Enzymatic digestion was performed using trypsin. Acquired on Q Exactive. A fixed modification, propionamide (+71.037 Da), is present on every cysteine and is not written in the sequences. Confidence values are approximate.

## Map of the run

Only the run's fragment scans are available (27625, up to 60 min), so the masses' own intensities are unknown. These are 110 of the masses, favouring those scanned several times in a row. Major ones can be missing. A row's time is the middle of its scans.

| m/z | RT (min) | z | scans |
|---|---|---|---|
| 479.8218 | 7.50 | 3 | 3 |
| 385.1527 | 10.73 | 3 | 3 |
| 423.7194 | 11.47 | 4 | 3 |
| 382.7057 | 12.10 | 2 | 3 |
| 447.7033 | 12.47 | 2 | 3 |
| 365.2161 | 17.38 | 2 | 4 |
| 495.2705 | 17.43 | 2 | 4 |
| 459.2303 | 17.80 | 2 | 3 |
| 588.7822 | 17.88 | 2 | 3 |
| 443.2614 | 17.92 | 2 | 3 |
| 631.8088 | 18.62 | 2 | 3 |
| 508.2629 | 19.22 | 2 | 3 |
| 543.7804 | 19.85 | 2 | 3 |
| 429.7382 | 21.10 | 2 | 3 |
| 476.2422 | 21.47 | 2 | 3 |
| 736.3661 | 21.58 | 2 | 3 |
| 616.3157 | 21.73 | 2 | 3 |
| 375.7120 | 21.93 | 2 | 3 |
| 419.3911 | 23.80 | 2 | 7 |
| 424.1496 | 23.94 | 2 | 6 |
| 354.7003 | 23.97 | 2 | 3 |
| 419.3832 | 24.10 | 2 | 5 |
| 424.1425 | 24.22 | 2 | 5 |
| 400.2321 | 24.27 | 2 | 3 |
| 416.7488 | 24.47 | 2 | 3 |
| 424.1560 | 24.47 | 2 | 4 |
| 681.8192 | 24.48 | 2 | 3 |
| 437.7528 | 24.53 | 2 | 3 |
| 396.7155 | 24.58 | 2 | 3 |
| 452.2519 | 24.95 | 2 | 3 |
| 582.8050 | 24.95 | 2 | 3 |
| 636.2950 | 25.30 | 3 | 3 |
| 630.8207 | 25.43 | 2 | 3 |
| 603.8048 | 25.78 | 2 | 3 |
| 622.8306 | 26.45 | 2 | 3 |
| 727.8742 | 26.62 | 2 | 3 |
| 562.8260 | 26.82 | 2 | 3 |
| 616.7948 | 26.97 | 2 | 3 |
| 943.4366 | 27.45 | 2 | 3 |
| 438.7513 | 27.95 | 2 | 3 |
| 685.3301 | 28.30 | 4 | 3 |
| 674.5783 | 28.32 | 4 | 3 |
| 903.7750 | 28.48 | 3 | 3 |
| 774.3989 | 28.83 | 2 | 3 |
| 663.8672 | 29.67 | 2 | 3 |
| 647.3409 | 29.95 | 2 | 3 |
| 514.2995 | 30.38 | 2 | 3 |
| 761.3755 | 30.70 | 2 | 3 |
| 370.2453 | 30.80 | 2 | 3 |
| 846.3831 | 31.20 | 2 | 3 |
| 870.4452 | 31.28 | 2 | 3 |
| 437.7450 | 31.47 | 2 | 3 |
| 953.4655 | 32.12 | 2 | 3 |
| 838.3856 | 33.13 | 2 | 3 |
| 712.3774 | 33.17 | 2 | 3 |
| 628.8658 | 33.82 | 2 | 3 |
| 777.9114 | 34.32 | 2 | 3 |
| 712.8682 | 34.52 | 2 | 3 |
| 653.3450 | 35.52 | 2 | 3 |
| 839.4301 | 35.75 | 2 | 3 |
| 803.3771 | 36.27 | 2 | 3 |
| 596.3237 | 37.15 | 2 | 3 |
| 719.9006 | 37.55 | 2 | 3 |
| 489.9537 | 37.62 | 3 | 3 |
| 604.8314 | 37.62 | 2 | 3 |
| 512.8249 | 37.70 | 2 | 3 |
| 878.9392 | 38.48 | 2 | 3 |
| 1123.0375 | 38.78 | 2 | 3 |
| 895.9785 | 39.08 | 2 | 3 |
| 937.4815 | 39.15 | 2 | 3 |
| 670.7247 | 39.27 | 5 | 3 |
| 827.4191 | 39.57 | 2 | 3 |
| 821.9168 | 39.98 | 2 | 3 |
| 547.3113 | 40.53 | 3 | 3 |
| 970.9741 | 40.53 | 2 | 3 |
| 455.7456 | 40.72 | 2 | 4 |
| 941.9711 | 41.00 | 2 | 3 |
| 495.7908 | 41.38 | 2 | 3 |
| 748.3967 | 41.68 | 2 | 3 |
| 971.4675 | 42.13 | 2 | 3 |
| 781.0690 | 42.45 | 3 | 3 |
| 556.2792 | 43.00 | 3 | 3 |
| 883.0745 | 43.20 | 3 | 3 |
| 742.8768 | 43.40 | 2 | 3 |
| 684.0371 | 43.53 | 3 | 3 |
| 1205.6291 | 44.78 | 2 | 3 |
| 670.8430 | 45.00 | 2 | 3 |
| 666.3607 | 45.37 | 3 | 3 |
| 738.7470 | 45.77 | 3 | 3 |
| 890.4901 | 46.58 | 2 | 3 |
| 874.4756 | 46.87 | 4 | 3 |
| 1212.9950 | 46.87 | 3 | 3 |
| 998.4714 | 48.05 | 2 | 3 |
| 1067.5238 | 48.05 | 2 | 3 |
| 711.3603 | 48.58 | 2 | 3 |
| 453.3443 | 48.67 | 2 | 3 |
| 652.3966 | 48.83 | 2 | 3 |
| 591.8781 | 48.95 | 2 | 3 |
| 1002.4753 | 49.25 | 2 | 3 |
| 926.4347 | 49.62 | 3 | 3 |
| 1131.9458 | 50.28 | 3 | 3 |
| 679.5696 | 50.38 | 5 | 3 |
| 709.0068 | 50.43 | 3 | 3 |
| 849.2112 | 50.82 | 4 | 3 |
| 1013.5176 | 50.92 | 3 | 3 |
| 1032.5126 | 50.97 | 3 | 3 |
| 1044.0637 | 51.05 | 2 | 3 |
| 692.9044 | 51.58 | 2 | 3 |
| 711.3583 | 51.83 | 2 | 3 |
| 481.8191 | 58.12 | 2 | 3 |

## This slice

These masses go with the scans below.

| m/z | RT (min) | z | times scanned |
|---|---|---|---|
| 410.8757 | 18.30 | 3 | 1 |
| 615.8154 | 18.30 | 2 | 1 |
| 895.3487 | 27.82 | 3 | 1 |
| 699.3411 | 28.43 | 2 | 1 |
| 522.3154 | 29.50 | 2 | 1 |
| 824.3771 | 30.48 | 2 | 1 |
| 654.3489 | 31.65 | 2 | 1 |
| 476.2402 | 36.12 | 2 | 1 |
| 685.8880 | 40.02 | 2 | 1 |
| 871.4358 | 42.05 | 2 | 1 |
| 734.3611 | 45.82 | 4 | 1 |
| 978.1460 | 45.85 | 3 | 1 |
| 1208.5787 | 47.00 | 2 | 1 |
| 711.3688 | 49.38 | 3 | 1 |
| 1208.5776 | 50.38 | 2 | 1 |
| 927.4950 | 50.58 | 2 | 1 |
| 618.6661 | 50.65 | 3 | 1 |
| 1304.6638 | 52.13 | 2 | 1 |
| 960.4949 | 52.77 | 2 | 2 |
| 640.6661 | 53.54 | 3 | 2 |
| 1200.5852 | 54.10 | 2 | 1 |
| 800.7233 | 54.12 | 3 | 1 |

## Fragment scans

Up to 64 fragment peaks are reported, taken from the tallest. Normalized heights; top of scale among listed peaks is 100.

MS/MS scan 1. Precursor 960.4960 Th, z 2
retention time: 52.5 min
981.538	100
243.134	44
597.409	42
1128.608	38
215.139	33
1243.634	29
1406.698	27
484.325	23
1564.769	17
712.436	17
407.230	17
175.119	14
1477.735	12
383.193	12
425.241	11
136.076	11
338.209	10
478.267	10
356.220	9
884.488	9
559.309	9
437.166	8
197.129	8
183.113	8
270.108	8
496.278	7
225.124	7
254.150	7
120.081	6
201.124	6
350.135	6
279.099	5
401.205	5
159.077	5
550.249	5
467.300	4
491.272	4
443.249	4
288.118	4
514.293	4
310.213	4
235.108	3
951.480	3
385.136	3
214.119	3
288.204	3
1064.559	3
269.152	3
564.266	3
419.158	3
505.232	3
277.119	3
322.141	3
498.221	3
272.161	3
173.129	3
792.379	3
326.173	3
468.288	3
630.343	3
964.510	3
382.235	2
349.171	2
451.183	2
Fragment matches: 175.12 [y1 +R]; 288.20 [y2 +I]; 484.33 [y4 +PV]; 597.41 [y5 +L]; 712.44 [y6 +D]; 884.49 [y8 +GD]; 981.54 [y9 +P]; 491.27 [y9(2+)]; 1128.61 [y10 +F]; 1243.63 [y11 +D]; 1406.70 [y12 +Y]; 1477.74 [y13 +A]; 1564.77 [y14 +S]; 243.13 [b2 +EL]; 356.22 [b3 +L]; 443.25 [b4 +S]; 514.29 [b5 +A]; 792.38 [b7 +YD]; 467.30 [y4-17]; 964.51 [y9-17]; 225.12 [b2-18]; 338.21 [b3-18]; 425.24 [b4-18]; 496.28 [b5-18]; 215.14 [a2]; 951.48 [precursor-18(2+)]; 159.08 [SA internal]; 173.13 [LS-28 internal]; 183.11 [LS-18 internal]; 197.13 [PV internal]; 201.12 [LS internal]; 235.11 [AY internal]; 254.15 [LSA-18 internal]; 270.11 [PGD internal]; 272.16 [LSA internal]; 279.10 [YD internal]; 310.21 [LPV internal]; 322.14 [SAY internal]; 326.17 [DLP internal]; 350.14 [AYD internal]; 385.14 [PGDD internal]; 437.17 [SAYD internal]; 498.22 [PGDDL internal]; 120.08 [immonium F]; 136.08 [immonium Y]
Rank 1: ELLSAYDFPGDDLPVIR (prob. 99%)

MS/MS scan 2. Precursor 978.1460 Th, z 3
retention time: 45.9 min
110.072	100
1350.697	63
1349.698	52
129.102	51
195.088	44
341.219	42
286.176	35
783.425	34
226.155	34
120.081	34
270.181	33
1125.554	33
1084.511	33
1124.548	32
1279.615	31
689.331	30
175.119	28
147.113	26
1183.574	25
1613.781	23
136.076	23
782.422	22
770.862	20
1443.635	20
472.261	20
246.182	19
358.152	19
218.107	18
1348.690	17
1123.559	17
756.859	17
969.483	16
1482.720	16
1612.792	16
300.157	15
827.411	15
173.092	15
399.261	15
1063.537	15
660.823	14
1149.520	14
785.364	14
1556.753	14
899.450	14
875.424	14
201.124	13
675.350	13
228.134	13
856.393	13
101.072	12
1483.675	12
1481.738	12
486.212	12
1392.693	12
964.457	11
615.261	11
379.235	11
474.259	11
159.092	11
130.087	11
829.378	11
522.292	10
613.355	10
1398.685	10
Fragment matches: 147.11 [y1 +K]; 246.18 [y2 +V]; 522.29 [y4 +FE]; 1063.54 [y10]; 1279.62 [y12 +SE]; 1392.69 [y13 +I]; 1612.79 [y15 +GY]; 875.42 [y16(2+) +H]; 195.09 [b2 +HG]; 358.15 [b3 +Y]; 486.21 [b4 +Q]; 615.26 [b5 +E]; 785.36 [b7 +GI]; 856.39 [b8 +A]; 969.48 [b9 +L]; 1084.51 [b10 +D]; 1183.57 [b11 +V]; 660.82 [b12(2+) +H]; 689.33 [b13(2+) +G]; 770.86 [b14(2+) +Y]; 827.41 [b15(2+) +I]; 1149.52 [b22(2+)]; 129.10 [y1-18]; 130.09 [y1-17]; 201.12 [IS internal]; 228.13 [NL internal]; 300.16 [EGI internal]; 101.07 [immonium Q]; 110.07 [immonium H]; 120.08 [immonium F]; 136.08 [immonium Y]
Rank 1: HGYQEGIALDVHGYISEGAGENLFEVK (prob. 99%)

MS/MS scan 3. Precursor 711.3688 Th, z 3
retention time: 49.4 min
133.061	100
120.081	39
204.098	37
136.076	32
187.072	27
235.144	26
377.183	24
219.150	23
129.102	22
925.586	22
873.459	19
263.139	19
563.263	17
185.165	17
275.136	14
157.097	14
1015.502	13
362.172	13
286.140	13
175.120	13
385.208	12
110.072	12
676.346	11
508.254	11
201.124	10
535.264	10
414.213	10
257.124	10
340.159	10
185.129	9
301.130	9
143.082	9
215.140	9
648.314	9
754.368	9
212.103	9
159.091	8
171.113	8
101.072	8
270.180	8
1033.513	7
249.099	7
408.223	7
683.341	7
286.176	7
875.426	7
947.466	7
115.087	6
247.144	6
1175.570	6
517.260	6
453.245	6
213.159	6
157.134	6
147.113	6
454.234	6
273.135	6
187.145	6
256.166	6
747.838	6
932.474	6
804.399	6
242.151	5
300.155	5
Fragment matches: 175.12 [y1 +R]; 648.31 [y5]; 873.46 [y7 +PK]; 754.37 [y13(2+)]; 875.43 [y15(2+) +EL]; 213.16 [b2 +VL]; 270.18 [b3 +G]; 185.17 [a2]; 120.08 [immonium F]; 136.08 [immonium Y]
Rank 1: VLGLELGADDYLPKPFNDR (prob. 65%); or anything else (prob. 35%)
Probably co-isolated: FVDLGATYFFNK (2+), giving 147.11 [y1]; 247.14 [b2]; 362.17 [b3]; 408.22 [y3]; 947.47 [y8]; 1175.57 [y10]

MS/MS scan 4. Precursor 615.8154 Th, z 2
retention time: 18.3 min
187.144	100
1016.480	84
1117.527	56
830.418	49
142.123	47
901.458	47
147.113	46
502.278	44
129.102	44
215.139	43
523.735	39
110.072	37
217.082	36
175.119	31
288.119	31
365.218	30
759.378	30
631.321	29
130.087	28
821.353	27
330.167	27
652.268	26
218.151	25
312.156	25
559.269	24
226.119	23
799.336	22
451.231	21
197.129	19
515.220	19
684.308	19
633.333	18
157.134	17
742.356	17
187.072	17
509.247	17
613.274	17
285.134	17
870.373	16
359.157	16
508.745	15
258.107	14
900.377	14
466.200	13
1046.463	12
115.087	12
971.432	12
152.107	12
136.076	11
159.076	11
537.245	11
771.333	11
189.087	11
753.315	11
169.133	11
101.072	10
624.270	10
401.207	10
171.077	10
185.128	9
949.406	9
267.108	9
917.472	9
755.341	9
Fragment matches: 147.11 [y1 +K]; 218.15 [y2 +A]; 365.22 [y3 +F]; 502.28 [y4 +H]; 631.32 [y5 +E]; 759.38 [y6 +Q]; 830.42 [y7 +A]; 901.46 [y8 +A]; 451.23 [y8(2+)]; 1016.48 [y9 +D]; 508.75 [y9(2+)]; 1117.53 [y10 +T]; 559.27 [y10(2+)]; 215.14 [b2 +IT]; 330.17 [b3 +D]; 401.21 [b4 +A]; 129.10 [y1-18]; 130.09 [y1-17]; 742.36 [y6-17]; 197.13 [b2-18]; 312.16 [b3-18]; 187.14 [a2]; 159.08 [DA-28 internal]; 187.07 [DA internal]; 189.09 [TD-28 internal]; 217.08 [TD internal]; 258.11 [QE internal]; 267.11 [EH internal]; 285.13 [HF internal]; 288.12 [TDA internal]; 359.16 [TDAA internal]; 101.07 [immonium Q]; 110.07 [immonium H]; 509.25 [y9(2+) M+1]
Rank 1: ITDAAQEHFAK (prob. 90%)

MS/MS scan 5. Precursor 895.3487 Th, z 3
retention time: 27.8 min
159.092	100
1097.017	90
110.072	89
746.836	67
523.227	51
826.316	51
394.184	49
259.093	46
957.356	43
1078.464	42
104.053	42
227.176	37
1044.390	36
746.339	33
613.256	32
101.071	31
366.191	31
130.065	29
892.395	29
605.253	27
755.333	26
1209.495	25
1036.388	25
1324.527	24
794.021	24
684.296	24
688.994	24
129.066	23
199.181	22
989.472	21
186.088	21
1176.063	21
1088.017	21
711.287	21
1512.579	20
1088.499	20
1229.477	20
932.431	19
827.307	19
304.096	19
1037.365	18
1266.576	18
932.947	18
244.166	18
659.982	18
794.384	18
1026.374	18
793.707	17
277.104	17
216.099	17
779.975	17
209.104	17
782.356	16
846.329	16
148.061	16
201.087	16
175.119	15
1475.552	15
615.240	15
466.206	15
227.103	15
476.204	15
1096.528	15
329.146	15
Fragment matches: 148.06 [y1 +E]; 277.10 [y2 +E]; 476.20 [y5 +AGA]; 613.26 [y6 +H]; 684.30 [y7 +A]; 755.33 [y8 +A]; 892.40 [y9 +H]; 1078.46 [y11 +GE]; 1209.50 [y12 +M]; 605.25 [y12(2+)]; 1324.53 [y13 +D]; 1512.58 [y15 +GM]; 129.07 [b2 +GA]; 186.09 [b3 +G]; 394.18 [b5 +AH]; 523.23 [b6 +E]; 711.29 [b8 +GM]; 826.32 [b9 +D]; 957.36 [b10 +M]; 1044.39 [b11 +S]; 1229.48 [b13 +QG]; 615.24 [b13(2+)]; 1475.55 [b15 +MD]; 1036.39 [b21(2+)]; 259.09 [y2-18]; 1026.37 [b11-18]; 101.07 [a2]; 366.19 [a5]; 201.09 [AE internal]; 209.10 [AH internal]; 216.10 [SQ internal]; 304.10 [GMD internal]; 329.15 [AGAE internal]; 104.05 [immonium M]; 110.07 [immonium H]
Rank 1: GAGAHEGMDMSQGMDMGEHAAHAGAEE (prob. 99%)

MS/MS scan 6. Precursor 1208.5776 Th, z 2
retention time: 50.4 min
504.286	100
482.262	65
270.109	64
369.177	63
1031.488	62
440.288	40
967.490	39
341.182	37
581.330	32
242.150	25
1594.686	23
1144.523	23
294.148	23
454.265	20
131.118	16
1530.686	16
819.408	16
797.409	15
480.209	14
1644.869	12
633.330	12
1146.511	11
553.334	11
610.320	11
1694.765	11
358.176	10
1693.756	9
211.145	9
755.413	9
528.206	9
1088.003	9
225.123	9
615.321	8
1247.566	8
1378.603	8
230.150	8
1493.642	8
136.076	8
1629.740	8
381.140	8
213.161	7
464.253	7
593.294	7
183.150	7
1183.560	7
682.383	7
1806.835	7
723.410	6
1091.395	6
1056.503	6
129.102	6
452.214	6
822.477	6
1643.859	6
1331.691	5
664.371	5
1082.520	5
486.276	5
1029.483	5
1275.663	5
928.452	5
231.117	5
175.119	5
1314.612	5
Fragment matches: 294.15 [y2 +M(ox)K]; 504.29 [y4 +PI]; 633.33 [y5 +E]; 819.41 [y6 +W]; 1031.49 [y8 +PD]; 1146.51 [y9 +D]; 1247.57 [y10 +T]; 1378.60 [y11 +M]; 1493.64 [y12 +D]; 1594.69 [y13 +T]; 1693.76 [y14 +V]; 1806.84 [y15 +L]; 1088.00 [y19(2+)]; 242.15 [b2 +IQ]; 610.32 [b6]; 723.41 [b7 +L]; 822.48 [b8 +V]; 129.10 [y1-18]; 230.15 [y2-64]; 440.29 [y4-64]; 486.28 [y4-18]; 615.32 [y5-18]; 755.41 [y6-64]; 967.49 [y8-64]; 1082.52 [y9-64]; 1183.56 [y10-64]; 1314.61 [y11-64]; 1530.69 [y13-64]; 1629.74 [y14-64]; 225.12 [b2-17]; 593.29 [b6-17]; 270.11 [PGD internal]; 369.18 [PGDV internal]; 482.26 [PGDVL internal]; 581.33 [PGDVLV internal]; 1694.77 [y14 M+1]
Rank 1: IQPGDVLVTDMTDPDWEPIM(ox)K (prob. 99%)

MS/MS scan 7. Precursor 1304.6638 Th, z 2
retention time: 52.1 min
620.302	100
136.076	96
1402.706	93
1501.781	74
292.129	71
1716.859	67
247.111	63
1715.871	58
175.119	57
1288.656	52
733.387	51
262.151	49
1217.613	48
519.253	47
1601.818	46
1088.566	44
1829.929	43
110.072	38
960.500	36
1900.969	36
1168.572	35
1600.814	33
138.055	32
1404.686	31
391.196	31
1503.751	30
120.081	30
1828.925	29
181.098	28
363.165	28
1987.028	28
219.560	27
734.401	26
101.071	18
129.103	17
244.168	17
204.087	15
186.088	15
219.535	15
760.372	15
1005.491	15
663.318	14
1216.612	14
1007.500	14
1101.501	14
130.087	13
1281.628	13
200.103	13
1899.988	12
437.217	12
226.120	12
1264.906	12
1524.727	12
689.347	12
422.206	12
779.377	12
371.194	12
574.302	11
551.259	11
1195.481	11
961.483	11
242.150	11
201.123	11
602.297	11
Fragment matches: 175.12 [y1 +R]; 262.15 [y2 +S]; 391.20 [y3 +E]; 519.25 [y4 +Q]; 733.39 [y6 +LT]; 960.50 [y8 +NL]; 1088.57 [y9 +Q]; 1217.61 [y10 +E]; 1288.66 [y11 +A]; 1402.71 [y12 +N]; 1501.78 [y13 +V]; 1600.81 [y14 +V]; 1715.87 [y15 +D]; 1828.93 [y16 +L]; 1899.99 [y17 +A]; 292.13 [b2 +YQ]; 363.17 [b3 +A]; 620.30 [b6 +GSI]; 1987.03 [b19]; 602.30 [b6-18]; 760.37 [b8-18]; 186.09 [NA internal]; 200.10 [QA internal]; 201.12 [SI internal]; 101.07 [immonium Q]; 136.08 [immonium Y]; 1601.82 [y14 M+1]; 1829.93 [y16 M+1]
Rank 1: YQAGSISALDVVNAEQNLLTQESR at M+2 (prob. 99%)

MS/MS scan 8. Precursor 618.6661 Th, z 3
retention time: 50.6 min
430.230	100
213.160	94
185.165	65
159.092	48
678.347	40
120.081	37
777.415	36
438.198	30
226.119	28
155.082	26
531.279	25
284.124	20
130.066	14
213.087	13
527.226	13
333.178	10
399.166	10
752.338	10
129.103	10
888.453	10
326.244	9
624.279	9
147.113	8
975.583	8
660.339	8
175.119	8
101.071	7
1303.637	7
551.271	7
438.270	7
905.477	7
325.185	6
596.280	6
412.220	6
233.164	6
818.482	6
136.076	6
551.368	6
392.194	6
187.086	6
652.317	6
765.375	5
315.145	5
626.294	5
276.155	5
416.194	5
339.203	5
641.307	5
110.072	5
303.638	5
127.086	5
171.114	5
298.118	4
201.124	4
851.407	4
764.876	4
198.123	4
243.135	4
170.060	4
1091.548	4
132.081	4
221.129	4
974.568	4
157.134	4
Fragment matches: 147.11 [y1 +K]; 276.16 [y2 +E]; 333.18 [y3 +G]; 430.23 [y4 +P]; 531.28 [y5 +T]; 678.35 [y6 +F]; 777.42 [y7 +V]; 905.48 [y8 +Q]; 1091.55 [y9 +W]; 1303.64 [y11 +PD]; 652.32 [y11(2+)]; 764.88 [y14(2+) +PGA]; 213.16 [b2 +VL]; 326.24 [b3 +L]; 129.10 [y1-18]; 412.22 [y4-18]; 660.34 [y6-18]; 888.45 [y8-17]; 185.17 [a2]; 127.09 [PG-28 internal]; 155.08 [PG internal]; 213.09 [PD internal]; 226.12 [PGA internal]; 284.12 [APD internal]; 315.15 [WQ internal]; 339.20 [LPGA internal]; 399.17 [PDW internal]; 438.20 [PGAPD internal]; 527.23 [PDWQ internal]; 624.28 [PGAPDW internal]; 626.29 [PDWQV internal]; 101.07 [immonium Q]; 120.08 [immonium F]; 159.09 [immonium W]; 765.38 [y14(2+) M+1]
Rank 1: VLLPGAPDWQVFTPGEK (prob. 99%)

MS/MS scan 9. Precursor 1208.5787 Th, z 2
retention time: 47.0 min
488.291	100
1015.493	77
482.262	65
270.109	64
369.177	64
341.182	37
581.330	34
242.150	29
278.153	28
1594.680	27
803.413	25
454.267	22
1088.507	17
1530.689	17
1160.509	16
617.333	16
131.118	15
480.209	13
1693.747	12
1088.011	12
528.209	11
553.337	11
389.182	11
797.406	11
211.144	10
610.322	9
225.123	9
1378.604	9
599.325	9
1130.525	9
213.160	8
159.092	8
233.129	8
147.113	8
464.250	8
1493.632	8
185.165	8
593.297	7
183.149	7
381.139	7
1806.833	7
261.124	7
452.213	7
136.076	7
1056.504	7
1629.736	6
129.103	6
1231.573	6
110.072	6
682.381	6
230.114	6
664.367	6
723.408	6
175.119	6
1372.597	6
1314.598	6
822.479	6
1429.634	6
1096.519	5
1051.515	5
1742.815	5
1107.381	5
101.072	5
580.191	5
The same precursor as scan 6, but 3 min earlier. A modification may sit on another residue here, which would move the fragments between the two sites. Shared peaks include scan 6's b7, b8, y11, y12, y13, y14, y15 and y19(2+).
Fragment matches: 147.11 [y1 +K]; 278.15 [y2 +M]; 488.29 [y4 +PI]; 617.33 [y5 +E]; 803.41 [y6 +W]; 1015.49 [y8 +PD]; 1130.53 [y9 +D]; 1231.57 [y10 +T]; 1378.60 [y11 +M(ox)]; 1493.63 [y12 +D]; 1594.68 [y13 +T]; 1693.75 [y14 +V]; 1806.83 [y15 +L]; 1088.01 [y19(2+)]; 242.15 [b2 +IQ]; 610.32 [b6]; 723.41 [b7 +L]; 822.48 [b8 +V]; 129.10 [y1-18]; 261.12 [y2-17]; 599.33 [y5-18]; 1314.60 [y11-64]; 1429.63 [y12-64]; 1530.69 [y13-64]; 225.12 [b2-17]; 593.30 [b6-17]; 183.15 [PI-28 internal]; 185.17 [VL-28 internal]; 211.14 [PI internal]; 213.16 [VL internal]; 270.11 [PGD internal]; 369.18 [PGDV internal]; 482.26 [PGDVL internal]; 528.21 [PDWE internal]; 581.33 [PGDVLV internal]; 101.07 [immonium Q]; 159.09 [immonium W]; 1088.51 [y19(2+) M+1]
Rank 1: IQPGDVLVTDM(ox)TDPDWEPIMK (prob. 99%)

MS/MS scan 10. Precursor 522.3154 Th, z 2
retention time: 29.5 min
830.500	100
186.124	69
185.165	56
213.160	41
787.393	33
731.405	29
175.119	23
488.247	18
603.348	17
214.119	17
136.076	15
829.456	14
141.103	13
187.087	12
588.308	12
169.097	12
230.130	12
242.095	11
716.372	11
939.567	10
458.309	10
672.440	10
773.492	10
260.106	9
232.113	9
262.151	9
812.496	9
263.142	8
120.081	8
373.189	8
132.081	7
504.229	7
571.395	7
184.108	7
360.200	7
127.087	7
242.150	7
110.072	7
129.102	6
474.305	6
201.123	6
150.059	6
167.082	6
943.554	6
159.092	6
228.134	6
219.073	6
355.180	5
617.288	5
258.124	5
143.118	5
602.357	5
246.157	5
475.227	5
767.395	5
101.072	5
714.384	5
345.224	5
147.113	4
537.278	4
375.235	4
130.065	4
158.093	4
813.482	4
Fragment matches: 175.12 [y1 +R]; 246.16 [y2 +A]; 345.22 [y3 +V]; 458.31 [y4 +L]; 571.40 [y5 +L]; 672.44 [y6 +T]; 773.49 [y7 +T]; 214.12 [b2 +NV]; 158.09 [y1-17]; 812.50 [y8-18]; 813.48 [y8-17]; 186.12 [a2]
Rank 1: NVGTTLLVAR (prob. 99%)

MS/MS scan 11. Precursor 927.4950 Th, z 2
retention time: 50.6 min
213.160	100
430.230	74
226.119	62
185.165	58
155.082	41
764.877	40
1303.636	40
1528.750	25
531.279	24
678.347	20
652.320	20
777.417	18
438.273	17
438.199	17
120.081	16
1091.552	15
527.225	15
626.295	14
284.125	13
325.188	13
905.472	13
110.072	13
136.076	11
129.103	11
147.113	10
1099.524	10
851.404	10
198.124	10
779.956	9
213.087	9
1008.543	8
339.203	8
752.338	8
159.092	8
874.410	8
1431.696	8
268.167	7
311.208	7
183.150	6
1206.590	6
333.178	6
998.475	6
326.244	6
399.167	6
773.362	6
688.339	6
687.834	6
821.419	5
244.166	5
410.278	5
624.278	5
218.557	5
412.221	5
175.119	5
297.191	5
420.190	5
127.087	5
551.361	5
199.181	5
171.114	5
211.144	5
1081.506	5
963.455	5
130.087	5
The same neutral mass as scan 8, in a different charge state and at about the same time. Recurring here: scan 8's y5, y6, y7, y8, y9, y11, y11(2+) and y14(2+).
Fragment matches: 147.11 [y1 +K]; 333.18 [y3 +GE]; 430.23 [y4 +P]; 531.28 [y5 +T]; 678.35 [y6 +F]; 777.42 [y7 +V]; 905.47 [y8 +Q]; 1091.55 [y9 +W]; 1206.59 [y10 +D]; 1303.64 [y11 +P]; 652.32 [y11(2+)]; 687.83 [y12(2+) +A]; 1431.70 [y13 +G]; 1528.75 [y14 +P]; 764.88 [y14(2+)]; 821.42 [y15(2+) +L]; 213.16 [b2 +VL]; 326.24 [b3 +L]; 551.36 [b6 +PGA]; 129.10 [y1-18]; 130.09 [y1-17]; 412.22 [y4-18]; 185.17 [a2]; 127.09 [PG-28 internal]; 155.08 [PG internal]; 183.15 [LP-28 internal]; 211.14 [LP internal]; 213.09 [PD internal]; 226.12 [PGA internal]; 268.17 [LPG internal]; 284.13 [APD internal]; 339.20 [LPGA internal]; 399.17 [PDW internal]; 438.20 [PGAPD internal]; 527.23 [PDWQ internal]; 624.28 [PGAPDW internal]; 626.30 [PDWQV internal]; 773.36 [PDWQVF internal]; 120.08 [immonium F]; 159.09 [immonium W]; 688.34 [y12(2+) M+1]
Rank 1: VLLPGAPDWQVFTPGEK (prob. 99%)

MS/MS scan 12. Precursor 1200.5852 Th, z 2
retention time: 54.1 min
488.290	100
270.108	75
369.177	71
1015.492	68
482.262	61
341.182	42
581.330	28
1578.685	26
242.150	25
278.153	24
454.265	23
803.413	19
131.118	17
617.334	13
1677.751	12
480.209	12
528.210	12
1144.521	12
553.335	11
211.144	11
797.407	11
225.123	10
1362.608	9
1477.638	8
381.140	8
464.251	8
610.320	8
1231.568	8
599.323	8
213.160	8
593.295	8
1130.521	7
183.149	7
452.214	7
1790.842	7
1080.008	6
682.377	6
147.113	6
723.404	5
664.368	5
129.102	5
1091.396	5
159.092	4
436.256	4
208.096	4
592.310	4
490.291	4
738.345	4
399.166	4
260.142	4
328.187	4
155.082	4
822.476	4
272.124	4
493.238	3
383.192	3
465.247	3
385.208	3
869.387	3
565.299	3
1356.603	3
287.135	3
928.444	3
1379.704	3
Compared with scan 6, this peptide measures about 15.98 Da lighter. Recurring here: scan 6's b2, b6, b7 and b8. Shifted by that mass: that scan's y4 to 488.29, y5 to 617.33, y6 to 803.41, y8 to 1015.49, y9 to 1130.52.
Fragment matches: 147.11 [y1 +K]; 278.15 [y2 +M]; 488.29 [y4 +PI]; 617.33 [y5 +E]; 803.41 [y6 +W]; 1015.49 [y8 +PD]; 1130.52 [y9 +D]; 1231.57 [y10 +T]; 1362.61 [y11 +M]; 1477.64 [y12 +D]; 1578.69 [y13 +T]; 1677.75 [y14 +V]; 1790.84 [y15 +L]; 1080.01 [y19(2+)]; 242.15 [b2 +IQ]; 610.32 [b6]; 723.40 [b7 +L]; 822.48 [b8 +V]; 129.10 [y1-18]; 260.14 [y2-18]; 599.32 [y5-18]; 225.12 [b2-17]; 493.24 [b5-18]; 592.31 [b6-18]; 593.30 [b6-17]; 155.08 [PG internal]; 183.15 [PI-28 internal]; 211.14 [PI internal]; 213.16 [VL internal]; 270.11 [PGD internal]; 272.12 [GDV internal]; 328.19 [DVL internal]; 369.18 [PGDV internal]; 385.21 [GDVL internal]; 399.17 [PDW internal]; 482.26 [PGDVL internal]; 528.21 [PDWE internal]; 581.33 [PGDVLV internal]; 738.35 [PDWEPI internal]; 159.09 [immonium W]
Rank 1: IQPGDVLVTDMTDPDWEPIMK (prob. 99%)

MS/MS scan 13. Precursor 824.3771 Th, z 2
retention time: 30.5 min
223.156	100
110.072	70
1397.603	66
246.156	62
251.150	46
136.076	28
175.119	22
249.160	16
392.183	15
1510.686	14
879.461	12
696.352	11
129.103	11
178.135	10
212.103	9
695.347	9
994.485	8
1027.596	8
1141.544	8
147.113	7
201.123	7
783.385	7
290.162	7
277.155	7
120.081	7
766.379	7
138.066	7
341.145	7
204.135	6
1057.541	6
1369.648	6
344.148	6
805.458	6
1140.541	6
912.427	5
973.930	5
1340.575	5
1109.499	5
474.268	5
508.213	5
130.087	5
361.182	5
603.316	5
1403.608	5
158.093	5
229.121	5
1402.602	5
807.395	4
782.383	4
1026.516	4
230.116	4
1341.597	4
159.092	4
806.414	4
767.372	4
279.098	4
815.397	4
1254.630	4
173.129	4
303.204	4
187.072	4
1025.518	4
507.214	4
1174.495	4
Fragment matches: 175.12 [y1 +R]; 246.16 [y2 +A]; 361.18 [y3 +D]; 474.27 [y4 +L]; 603.32 [y5 +E]; 766.38 [y6 +Y]; 879.46 [y7 +L]; 994.49 [y8 +D]; 1109.50 [y9 +D]; 1340.58 [y11 +GC]; 1397.60 [y12 +G]; 1510.69 [y13 +I]; 251.15 [b2 +HI]; 1174.50 [b10]; 1402.60 [b12 +LD]; 158.09 [y1-17]; 290.16 [b3-18]; 223.16 [a2]; 187.07 [DA internal]; 201.12 [DL-28 internal]; 229.12 [DL internal]; 249.16 [LY-28 internal]; 277.16 [LY internal]; 344.15 [DDL internal]; 392.18 [DLY internal]; 110.07 [immonium H]; 136.08 [immonium Y]; 1403.61 [b12 M+1]
Rank 1: HIGGCDDLYELDAR (prob. 99%)

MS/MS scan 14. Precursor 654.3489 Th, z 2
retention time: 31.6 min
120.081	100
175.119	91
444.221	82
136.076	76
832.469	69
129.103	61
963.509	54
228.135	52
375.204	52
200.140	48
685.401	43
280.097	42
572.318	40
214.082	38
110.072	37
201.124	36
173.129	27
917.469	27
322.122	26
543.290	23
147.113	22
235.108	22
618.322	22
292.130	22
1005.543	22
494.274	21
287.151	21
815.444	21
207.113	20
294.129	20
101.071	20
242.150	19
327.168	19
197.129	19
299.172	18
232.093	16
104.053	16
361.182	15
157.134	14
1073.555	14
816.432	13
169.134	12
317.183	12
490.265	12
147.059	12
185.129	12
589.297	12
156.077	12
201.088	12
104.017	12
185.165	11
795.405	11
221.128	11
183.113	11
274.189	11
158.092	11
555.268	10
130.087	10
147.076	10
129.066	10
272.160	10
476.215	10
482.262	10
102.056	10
Fragment matches: 175.12 [y1 +R]; 444.22 [y4 +PGD]; 572.32 [y5 +K]; 685.40 [y6 +L]; 832.47 [y7 +F]; 963.51 [y8 +M]; 482.26 [y8(2+)]; 232.09 [b3 +GSS]; 476.22 [b5 +LM]; 158.09 [y1-17]; 815.44 [y7-17]; 214.08 [b3-18]; 327.17 [b4-18]; 104.05 [immonium M]; 120.08 [immonium F]
Rank 1: GSSLMFLKPGDR (prob. 90%)

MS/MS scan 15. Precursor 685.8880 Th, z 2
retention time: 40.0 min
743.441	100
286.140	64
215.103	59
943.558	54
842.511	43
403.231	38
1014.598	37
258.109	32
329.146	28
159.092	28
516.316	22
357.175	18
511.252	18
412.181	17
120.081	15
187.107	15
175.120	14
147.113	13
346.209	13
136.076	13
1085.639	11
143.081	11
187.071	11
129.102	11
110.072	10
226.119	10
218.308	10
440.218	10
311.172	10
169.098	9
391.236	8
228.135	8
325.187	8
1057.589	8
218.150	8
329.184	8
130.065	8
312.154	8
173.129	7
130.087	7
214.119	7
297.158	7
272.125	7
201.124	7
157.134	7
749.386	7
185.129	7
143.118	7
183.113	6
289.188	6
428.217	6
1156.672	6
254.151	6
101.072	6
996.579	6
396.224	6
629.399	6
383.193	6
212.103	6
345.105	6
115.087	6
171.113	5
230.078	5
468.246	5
Fragment matches: 147.11 [y1 +K]; 218.15 [y2 +A]; 289.19 [y3 +A]; 346.21 [y4 +G]; 403.23 [y5 +G]; 516.32 [y6 +L]; 629.40 [y7 +L]; 743.44 [y9 +GG]; 842.51 [y10 +V]; 943.56 [y11 +T]; 1014.60 [y12 +A]; 1085.64 [y13 +A]; 1156.67 [y14 +A]; 215.10 [b2 +VD]; 286.14 [b3 +A]; 357.18 [b4 +A]; 428.22 [b5 +A]; 129.10 [y1-18]; 130.09 [y1-17]; 201.12 [y2-17]; 329.18 [y4-17]; 996.58 [y12-18]; 511.25 [b6-18]; 187.11 [a2]; 115.09 [AA-28 internal]; 143.08 [AA internal]; 143.12 [GL-28 internal]; 171.11 [GL internal]; 187.07 [DA internal]; 214.12 [AAA internal]; 228.14 [GGL internal]; 258.11 [DAA internal]; 329.15 [DAAA internal]
Rank 1: VDAAATVGGLLGGAAK (prob. 99%)

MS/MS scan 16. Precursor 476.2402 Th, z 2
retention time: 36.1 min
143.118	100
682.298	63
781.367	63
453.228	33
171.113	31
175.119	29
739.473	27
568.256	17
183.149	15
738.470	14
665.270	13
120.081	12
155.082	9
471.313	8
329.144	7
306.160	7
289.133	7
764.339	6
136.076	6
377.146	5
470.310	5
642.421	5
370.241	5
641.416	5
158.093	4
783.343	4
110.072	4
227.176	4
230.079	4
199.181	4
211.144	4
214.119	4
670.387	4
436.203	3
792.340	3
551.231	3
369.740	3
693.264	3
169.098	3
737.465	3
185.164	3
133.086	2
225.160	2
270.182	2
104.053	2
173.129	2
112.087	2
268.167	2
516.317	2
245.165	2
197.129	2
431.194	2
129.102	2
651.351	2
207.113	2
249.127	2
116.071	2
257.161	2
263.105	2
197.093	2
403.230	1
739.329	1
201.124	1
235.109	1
Fragment matches: 175.12 [y1 +R]; 306.16 [y2 +M]; 453.23 [y3 +F]; 568.26 [y4 +D]; 682.30 [y5 +N]; 781.37 [y6 +V]; 171.11 [b2 +GI]; 270.18 [b3 +V]; 158.09 [y1-17]; 289.13 [y2-17]; 436.20 [y3-17]; 551.23 [y4-17]; 665.27 [y5-17]; 764.34 [y6-17]; 143.12 [a2]; 214.12 [VN internal]; 230.08 [ND internal]; 235.11 [DF-28 internal]; 263.11 [DF internal]; 329.14 [VND internal]; 377.15 [NDF internal]; 104.05 [immonium M]; 112.09 [immonium R-17]; 120.08 [immonium F]
Rank 1: GIVNDFMR (prob. 99%)

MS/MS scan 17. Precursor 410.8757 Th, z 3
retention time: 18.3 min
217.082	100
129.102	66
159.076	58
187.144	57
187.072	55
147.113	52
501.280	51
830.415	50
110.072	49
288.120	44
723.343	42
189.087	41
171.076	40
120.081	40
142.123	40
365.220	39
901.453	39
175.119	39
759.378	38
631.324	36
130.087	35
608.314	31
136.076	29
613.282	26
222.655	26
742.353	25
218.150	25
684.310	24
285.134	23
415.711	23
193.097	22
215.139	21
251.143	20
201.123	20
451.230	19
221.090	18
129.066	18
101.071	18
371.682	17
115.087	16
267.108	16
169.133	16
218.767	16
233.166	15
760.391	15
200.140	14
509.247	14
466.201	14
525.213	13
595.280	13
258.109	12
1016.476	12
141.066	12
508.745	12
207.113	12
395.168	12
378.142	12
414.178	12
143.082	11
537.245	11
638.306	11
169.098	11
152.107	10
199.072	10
The same neutral mass as scan 4, in a different charge state and at about the same time. Recurring here: scan 4's y3, y5, y6, y7, y8, y8(2+), y9 and y9(2+).
Fragment matches: 147.11 [y1 +K]; 218.15 [y2 +A]; 365.22 [y3 +F]; 631.32 [y5 +EH]; 759.38 [y6 +Q]; 830.42 [y7 +A]; 415.71 [y7(2+)]; 901.45 [y8 +A]; 451.23 [y8(2+)]; 1016.48 [y9 +D]; 508.75 [y9(2+)]; 215.14 [b2 +IT]; 129.10 [y1-18]; 130.09 [y1-17]; 200.14 [y2-18]; 201.12 [y2-17]; 742.35 [y6-17]; 371.68 [y6-17(2+)]; 187.14 [a2]; 258.11 [DAA internal]; 288.12 [TDA internal]; 395.17 [QEH internal]; 414.18 [EHF internal]; 466.20 [AQEH internal]; 101.07 [immonium Q]; 110.07 [immonium H]; 120.08 [immonium F]; 509.25 [y9(2+) M+1]
Rank 1: ITDAAQEHFAK (prob. 99%)

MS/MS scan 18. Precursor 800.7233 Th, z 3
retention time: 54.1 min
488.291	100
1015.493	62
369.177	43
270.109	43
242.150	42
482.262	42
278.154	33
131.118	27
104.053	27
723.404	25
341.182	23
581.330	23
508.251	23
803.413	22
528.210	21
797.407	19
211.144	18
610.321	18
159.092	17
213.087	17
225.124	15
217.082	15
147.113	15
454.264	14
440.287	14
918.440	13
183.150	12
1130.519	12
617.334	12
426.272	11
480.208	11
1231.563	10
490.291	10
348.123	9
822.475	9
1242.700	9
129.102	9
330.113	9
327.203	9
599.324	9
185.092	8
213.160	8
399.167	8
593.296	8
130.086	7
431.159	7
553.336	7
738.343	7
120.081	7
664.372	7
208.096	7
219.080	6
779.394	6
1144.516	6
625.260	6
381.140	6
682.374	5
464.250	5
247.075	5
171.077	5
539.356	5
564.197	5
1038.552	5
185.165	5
The same neutral mass as scan 12, at another charge and at about the same time. Recurring here: that scan's y1, y2, y4, y5, y6, y8, y9 and y10.
Fragment matches: 147.11 [y1 +K]; 278.15 [y2 +M]; 488.29 [y4 +PI]; 617.33 [y5 +E]; 803.41 [y6 +W]; 918.44 [y7 +D]; 1015.49 [y8 +P]; 508.25 [y8(2+)]; 1130.52 [y9 +D]; 1231.56 [y10 +T]; 242.15 [b2 +IQ]; 610.32 [b6]; 723.40 [b7 +L]; 822.48 [b8 +V]; 1038.55 [b10 +TD]; 129.10 [y1-18]; 130.09 [y1-17]; 599.32 [y5-18]; 225.12 [b2-17]; 593.30 [b6-17]; 183.15 [PI-28 internal]; 185.09 [DP-28 internal]; 185.17 [VL-28 internal]; 211.14 [PI internal]; 213.09 [DP internal]; 213.16 [VL internal]; 217.08 [TD internal]; 219.08 [DM-28 internal]; 247.08 [DM internal]; 270.11 [PGD internal]; 330.11 [TDM-18 internal]; 348.12 [TDM internal]; 369.18 [PGDV internal]; 399.17 [PDW internal]; 431.16 [DWE internal]; 482.26 [PGDVL internal]; 528.21 [PDWE internal]; 581.33 [PGDVLV internal]; 625.26 [PDWEP internal]; 738.34 [PDWEPI internal]; 104.05 [immonium M]; 159.09 [immonium W]
Rank 1: IQPGDVLVTDMTDPDWEPIMK (prob. 99%)

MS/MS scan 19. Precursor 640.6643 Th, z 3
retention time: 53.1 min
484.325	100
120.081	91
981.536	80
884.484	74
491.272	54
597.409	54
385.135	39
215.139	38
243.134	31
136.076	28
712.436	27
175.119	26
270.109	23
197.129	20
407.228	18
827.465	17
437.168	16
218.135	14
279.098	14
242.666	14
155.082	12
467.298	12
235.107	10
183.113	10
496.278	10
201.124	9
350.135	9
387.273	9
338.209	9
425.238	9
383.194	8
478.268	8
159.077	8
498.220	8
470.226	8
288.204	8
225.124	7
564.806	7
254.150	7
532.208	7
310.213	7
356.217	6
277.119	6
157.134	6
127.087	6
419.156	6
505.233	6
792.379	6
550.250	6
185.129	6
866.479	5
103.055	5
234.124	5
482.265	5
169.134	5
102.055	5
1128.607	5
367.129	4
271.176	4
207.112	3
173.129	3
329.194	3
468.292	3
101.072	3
The same neutral mass as scan 1, in a different charge state. The peaks in common include that scan's y2, y4, y5, y6, y8, y9, y9(2+) and y10.
Fragment matches: 175.12 [y1 +R]; 288.20 [y2 +I]; 387.27 [y3 +V]; 484.33 [y4 +P]; 242.67 [y4(2+)]; 597.41 [y5 +L]; 712.44 [y6 +D]; 827.47 [y7 +D]; 884.48 [y8 +G]; 981.54 [y9 +P]; 491.27 [y9(2+)]; 1128.61 [y10 +F]; 564.81 [y10(2+)]; 243.13 [b2 +EL]; 356.22 [b3 +L]; 792.38 [b7]; 271.18 [y2-17]; 467.30 [y4-17]; 866.48 [y8-18]; 482.27 [y9-18(2+)]; 225.12 [b2-18]; 338.21 [b3-18]; 425.24 [b4-18]; 496.28 [b5-18]; 102.06 [a1]; 215.14 [a2]; 127.09 [PG-28 internal]; 155.08 [PG internal]; 159.08 [SA internal]; 169.13 [PV-28 internal]; 173.13 [LS-28 internal]; 183.11 [LS-18 internal]; 197.13 [PV internal]; 201.12 [LS internal]; 207.11 [AY-28 internal]; 235.11 [AY internal]; 270.11 [PGD internal]; 279.10 [YD internal]; 310.21 [LPV internal]; 350.14 [AYD internal]; 385.14 [PGDD internal]; 437.17 [SAYD internal]; 498.22 [PGDDL internal]; 120.08 [immonium F]; 136.08 [immonium Y]
Rank 1: ELLSAYDFPGDDLPVIR (prob. 99%)

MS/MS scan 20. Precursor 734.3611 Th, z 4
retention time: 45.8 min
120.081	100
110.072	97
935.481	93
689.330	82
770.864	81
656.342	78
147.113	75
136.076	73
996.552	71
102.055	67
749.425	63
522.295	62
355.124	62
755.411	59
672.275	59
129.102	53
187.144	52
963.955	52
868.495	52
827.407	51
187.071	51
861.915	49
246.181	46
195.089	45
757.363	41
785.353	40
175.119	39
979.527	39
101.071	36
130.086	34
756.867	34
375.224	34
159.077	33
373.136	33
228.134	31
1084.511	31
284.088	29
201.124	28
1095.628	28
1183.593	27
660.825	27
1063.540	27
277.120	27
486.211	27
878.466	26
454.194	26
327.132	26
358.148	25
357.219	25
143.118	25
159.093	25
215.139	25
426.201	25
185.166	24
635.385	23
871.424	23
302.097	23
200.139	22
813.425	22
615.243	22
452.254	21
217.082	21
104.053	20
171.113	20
Fragment matches: 147.11 [y1 +K]; 246.18 [y2 +V]; 375.22 [y3 +E]; 522.30 [y4 +F]; 635.39 [y5 +L]; 749.43 [y6 +N]; 878.47 [y7 +E]; 935.48 [y8 +G]; 1063.54 [y10 +GA]; 195.09 [b2 +HG]; 358.15 [b3 +Y]; 486.21 [b4 +Q]; 615.24 [b5 +E]; 672.28 [b6 +G]; 785.35 [b7 +I]; 1084.51 [b10 +ALD]; 1183.59 [b11 +V]; 660.83 [b12(2+) +H]; 689.33 [b13(2+) +G]; 770.86 [b14(2+) +Y]; 827.41 [b15(2+) +I]; 963.96 [b18(2+) +SEG]; 129.10 [y1-18]; 130.09 [y1-17]; 357.22 [y3-18]; 861.92 [b16-18(2+)]; 757.36 [a7]; 143.12 [GI-28 internal]; 159.08 [EG-28 internal]; 171.11 [GI internal]; 187.07 [EG internal]; 200.14 [NL-28 internal]; 201.12 [IS internal]; 217.08 [SE internal]; 228.13 [NL internal]; 277.12 [FE internal]; 101.07 [immonium Q]; 102.06 [immonium E]; 110.07 [immonium H]; 120.08 [immonium F]; 136.08 [immonium Y]
Rank 1: HGYQEGIALDVHGYISEGAGENLFEVK at M+2 (prob. 99%)

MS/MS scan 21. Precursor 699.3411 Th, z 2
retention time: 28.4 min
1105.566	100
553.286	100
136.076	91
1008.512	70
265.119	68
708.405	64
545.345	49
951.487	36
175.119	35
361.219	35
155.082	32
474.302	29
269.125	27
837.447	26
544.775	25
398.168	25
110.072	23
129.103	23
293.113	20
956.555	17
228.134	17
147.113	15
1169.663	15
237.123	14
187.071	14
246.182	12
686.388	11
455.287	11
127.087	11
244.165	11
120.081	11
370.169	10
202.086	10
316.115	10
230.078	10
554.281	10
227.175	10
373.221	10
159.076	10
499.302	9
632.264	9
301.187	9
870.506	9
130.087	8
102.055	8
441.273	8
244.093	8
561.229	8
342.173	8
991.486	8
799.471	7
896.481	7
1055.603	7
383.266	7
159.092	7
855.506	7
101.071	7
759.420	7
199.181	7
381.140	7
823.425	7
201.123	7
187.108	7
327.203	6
Fragment matches: 175.12 [y1 +R]; 361.22 [y3 +SV]; 474.30 [y4 +I]; 545.35 [y5 +A]; 708.41 [y6 +Y]; 837.45 [y7 +E]; 951.49 [y8 +N]; 1008.51 [y9 +G]; 1105.57 [y10 +P]; 553.29 [y10(2+)]; 293.11 [b2 +YE]; 561.23 [b5 +PGN]; 991.49 [y9-17]; 544.78 [y10-17(2+)]; 265.12 [a2]; 127.09 [PG-28 internal]; 155.08 [PG internal]; 187.11 [SV internal]; 201.12 [IS internal]; 244.09 [NE internal]; 269.13 [PGN internal]; 398.17 [EPGN internal]; 632.26 [PGNEYA internal]; 102.06 [immonium E]; 136.08 [immonium Y]
Rank 1: YEPGNEYAISVR (prob. 99%)

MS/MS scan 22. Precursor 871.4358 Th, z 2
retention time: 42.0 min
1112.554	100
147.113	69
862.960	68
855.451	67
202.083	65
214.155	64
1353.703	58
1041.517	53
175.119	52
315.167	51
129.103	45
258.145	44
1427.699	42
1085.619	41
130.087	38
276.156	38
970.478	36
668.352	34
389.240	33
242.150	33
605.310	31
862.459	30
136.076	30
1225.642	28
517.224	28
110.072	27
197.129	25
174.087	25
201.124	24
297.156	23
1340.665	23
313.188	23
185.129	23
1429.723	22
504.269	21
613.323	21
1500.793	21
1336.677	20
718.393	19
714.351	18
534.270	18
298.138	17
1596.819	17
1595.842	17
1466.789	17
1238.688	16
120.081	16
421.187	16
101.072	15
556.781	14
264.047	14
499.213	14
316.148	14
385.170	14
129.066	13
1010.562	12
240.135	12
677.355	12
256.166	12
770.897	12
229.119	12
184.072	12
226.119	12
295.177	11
Fragment matches: 175.12 [y1 +R]; 421.19 [y3 +MD]; 534.27 [y4 +L]; 605.31 [y5 +A]; 718.39 [y6 +L]; 855.45 [y7 +H]; 970.48 [y8 +D]; 1041.52 [y9 +A]; 1112.55 [y10 +A]; 556.78 [y10(2+)]; 1225.64 [y11 +I]; 613.32 [y11(2+)]; 1340.67 [y12 +D]; 1427.70 [y13 +S]; 714.35 [y13(2+)]; 770.90 [y14(2+) +L]; 202.08 [b2 +NS]; 315.17 [b3 +L]; 517.22 [b5 +SD]; 184.07 [b2-18]; 297.16 [b3-18]; 298.14 [b3-17]; 385.17 [b4-17]; 499.21 [b5-18]; 174.09 [a2]; 185.13 [IA internal]; 201.12 [SL internal]; 229.12 [DI internal]; 256.17 [IAA internal]; 316.15 [LSD internal]; 110.07 [immonium H]
Rank 1: NSLSDIAADHLALMDR (prob. 99%)

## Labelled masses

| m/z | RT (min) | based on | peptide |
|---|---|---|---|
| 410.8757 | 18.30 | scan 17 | ITDAAQEHFAK |
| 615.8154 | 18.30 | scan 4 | ITDAAQEHFAK |
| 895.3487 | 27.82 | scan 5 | GAGAHEGMDMSQGMDMGEHAAHAGAEE |
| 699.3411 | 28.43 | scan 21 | YEPGNEYAISVR |
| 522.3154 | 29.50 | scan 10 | NVGTTLLVAR |
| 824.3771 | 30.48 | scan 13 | HIGGCDDLYELDAR |
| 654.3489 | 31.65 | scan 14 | GSSLMFLKPGDR |
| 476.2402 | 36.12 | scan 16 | GIVNDFMR |
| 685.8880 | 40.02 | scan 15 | VDAAATVGGLLGGAAK |
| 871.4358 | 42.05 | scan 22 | NSLSDIAADHLALMDR |
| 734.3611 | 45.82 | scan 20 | HGYQEGIALDVHGYISEGAGENLFEVK at M+2 |
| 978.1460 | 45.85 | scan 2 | HGYQEGIALDVHGYISEGAGENLFEVK |
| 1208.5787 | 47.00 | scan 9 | IQPGDVLVTDM(ox)TDPDWEPIMK |
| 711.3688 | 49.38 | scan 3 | VLGLELGADDYLPKPFNDR (uncertain) |
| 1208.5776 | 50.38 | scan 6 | IQPGDVLVTDMTDPDWEPIM(ox)K |
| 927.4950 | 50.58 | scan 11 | VLLPGAPDWQVFTPGEK |
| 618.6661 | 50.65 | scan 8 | VLLPGAPDWQVFTPGEK |
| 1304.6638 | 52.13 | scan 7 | YQAGSISALDVVNAEQNLLTQESR at M+2 |
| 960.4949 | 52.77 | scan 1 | ELLSAYDFPGDDLPVIR |
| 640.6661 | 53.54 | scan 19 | ELLSAYDFPGDDLPVIR |
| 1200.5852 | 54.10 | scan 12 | IQPGDVLVTDMTDPDWEPIMK |
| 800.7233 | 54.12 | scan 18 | IQPGDVLVTDMTDPDWEPIMK |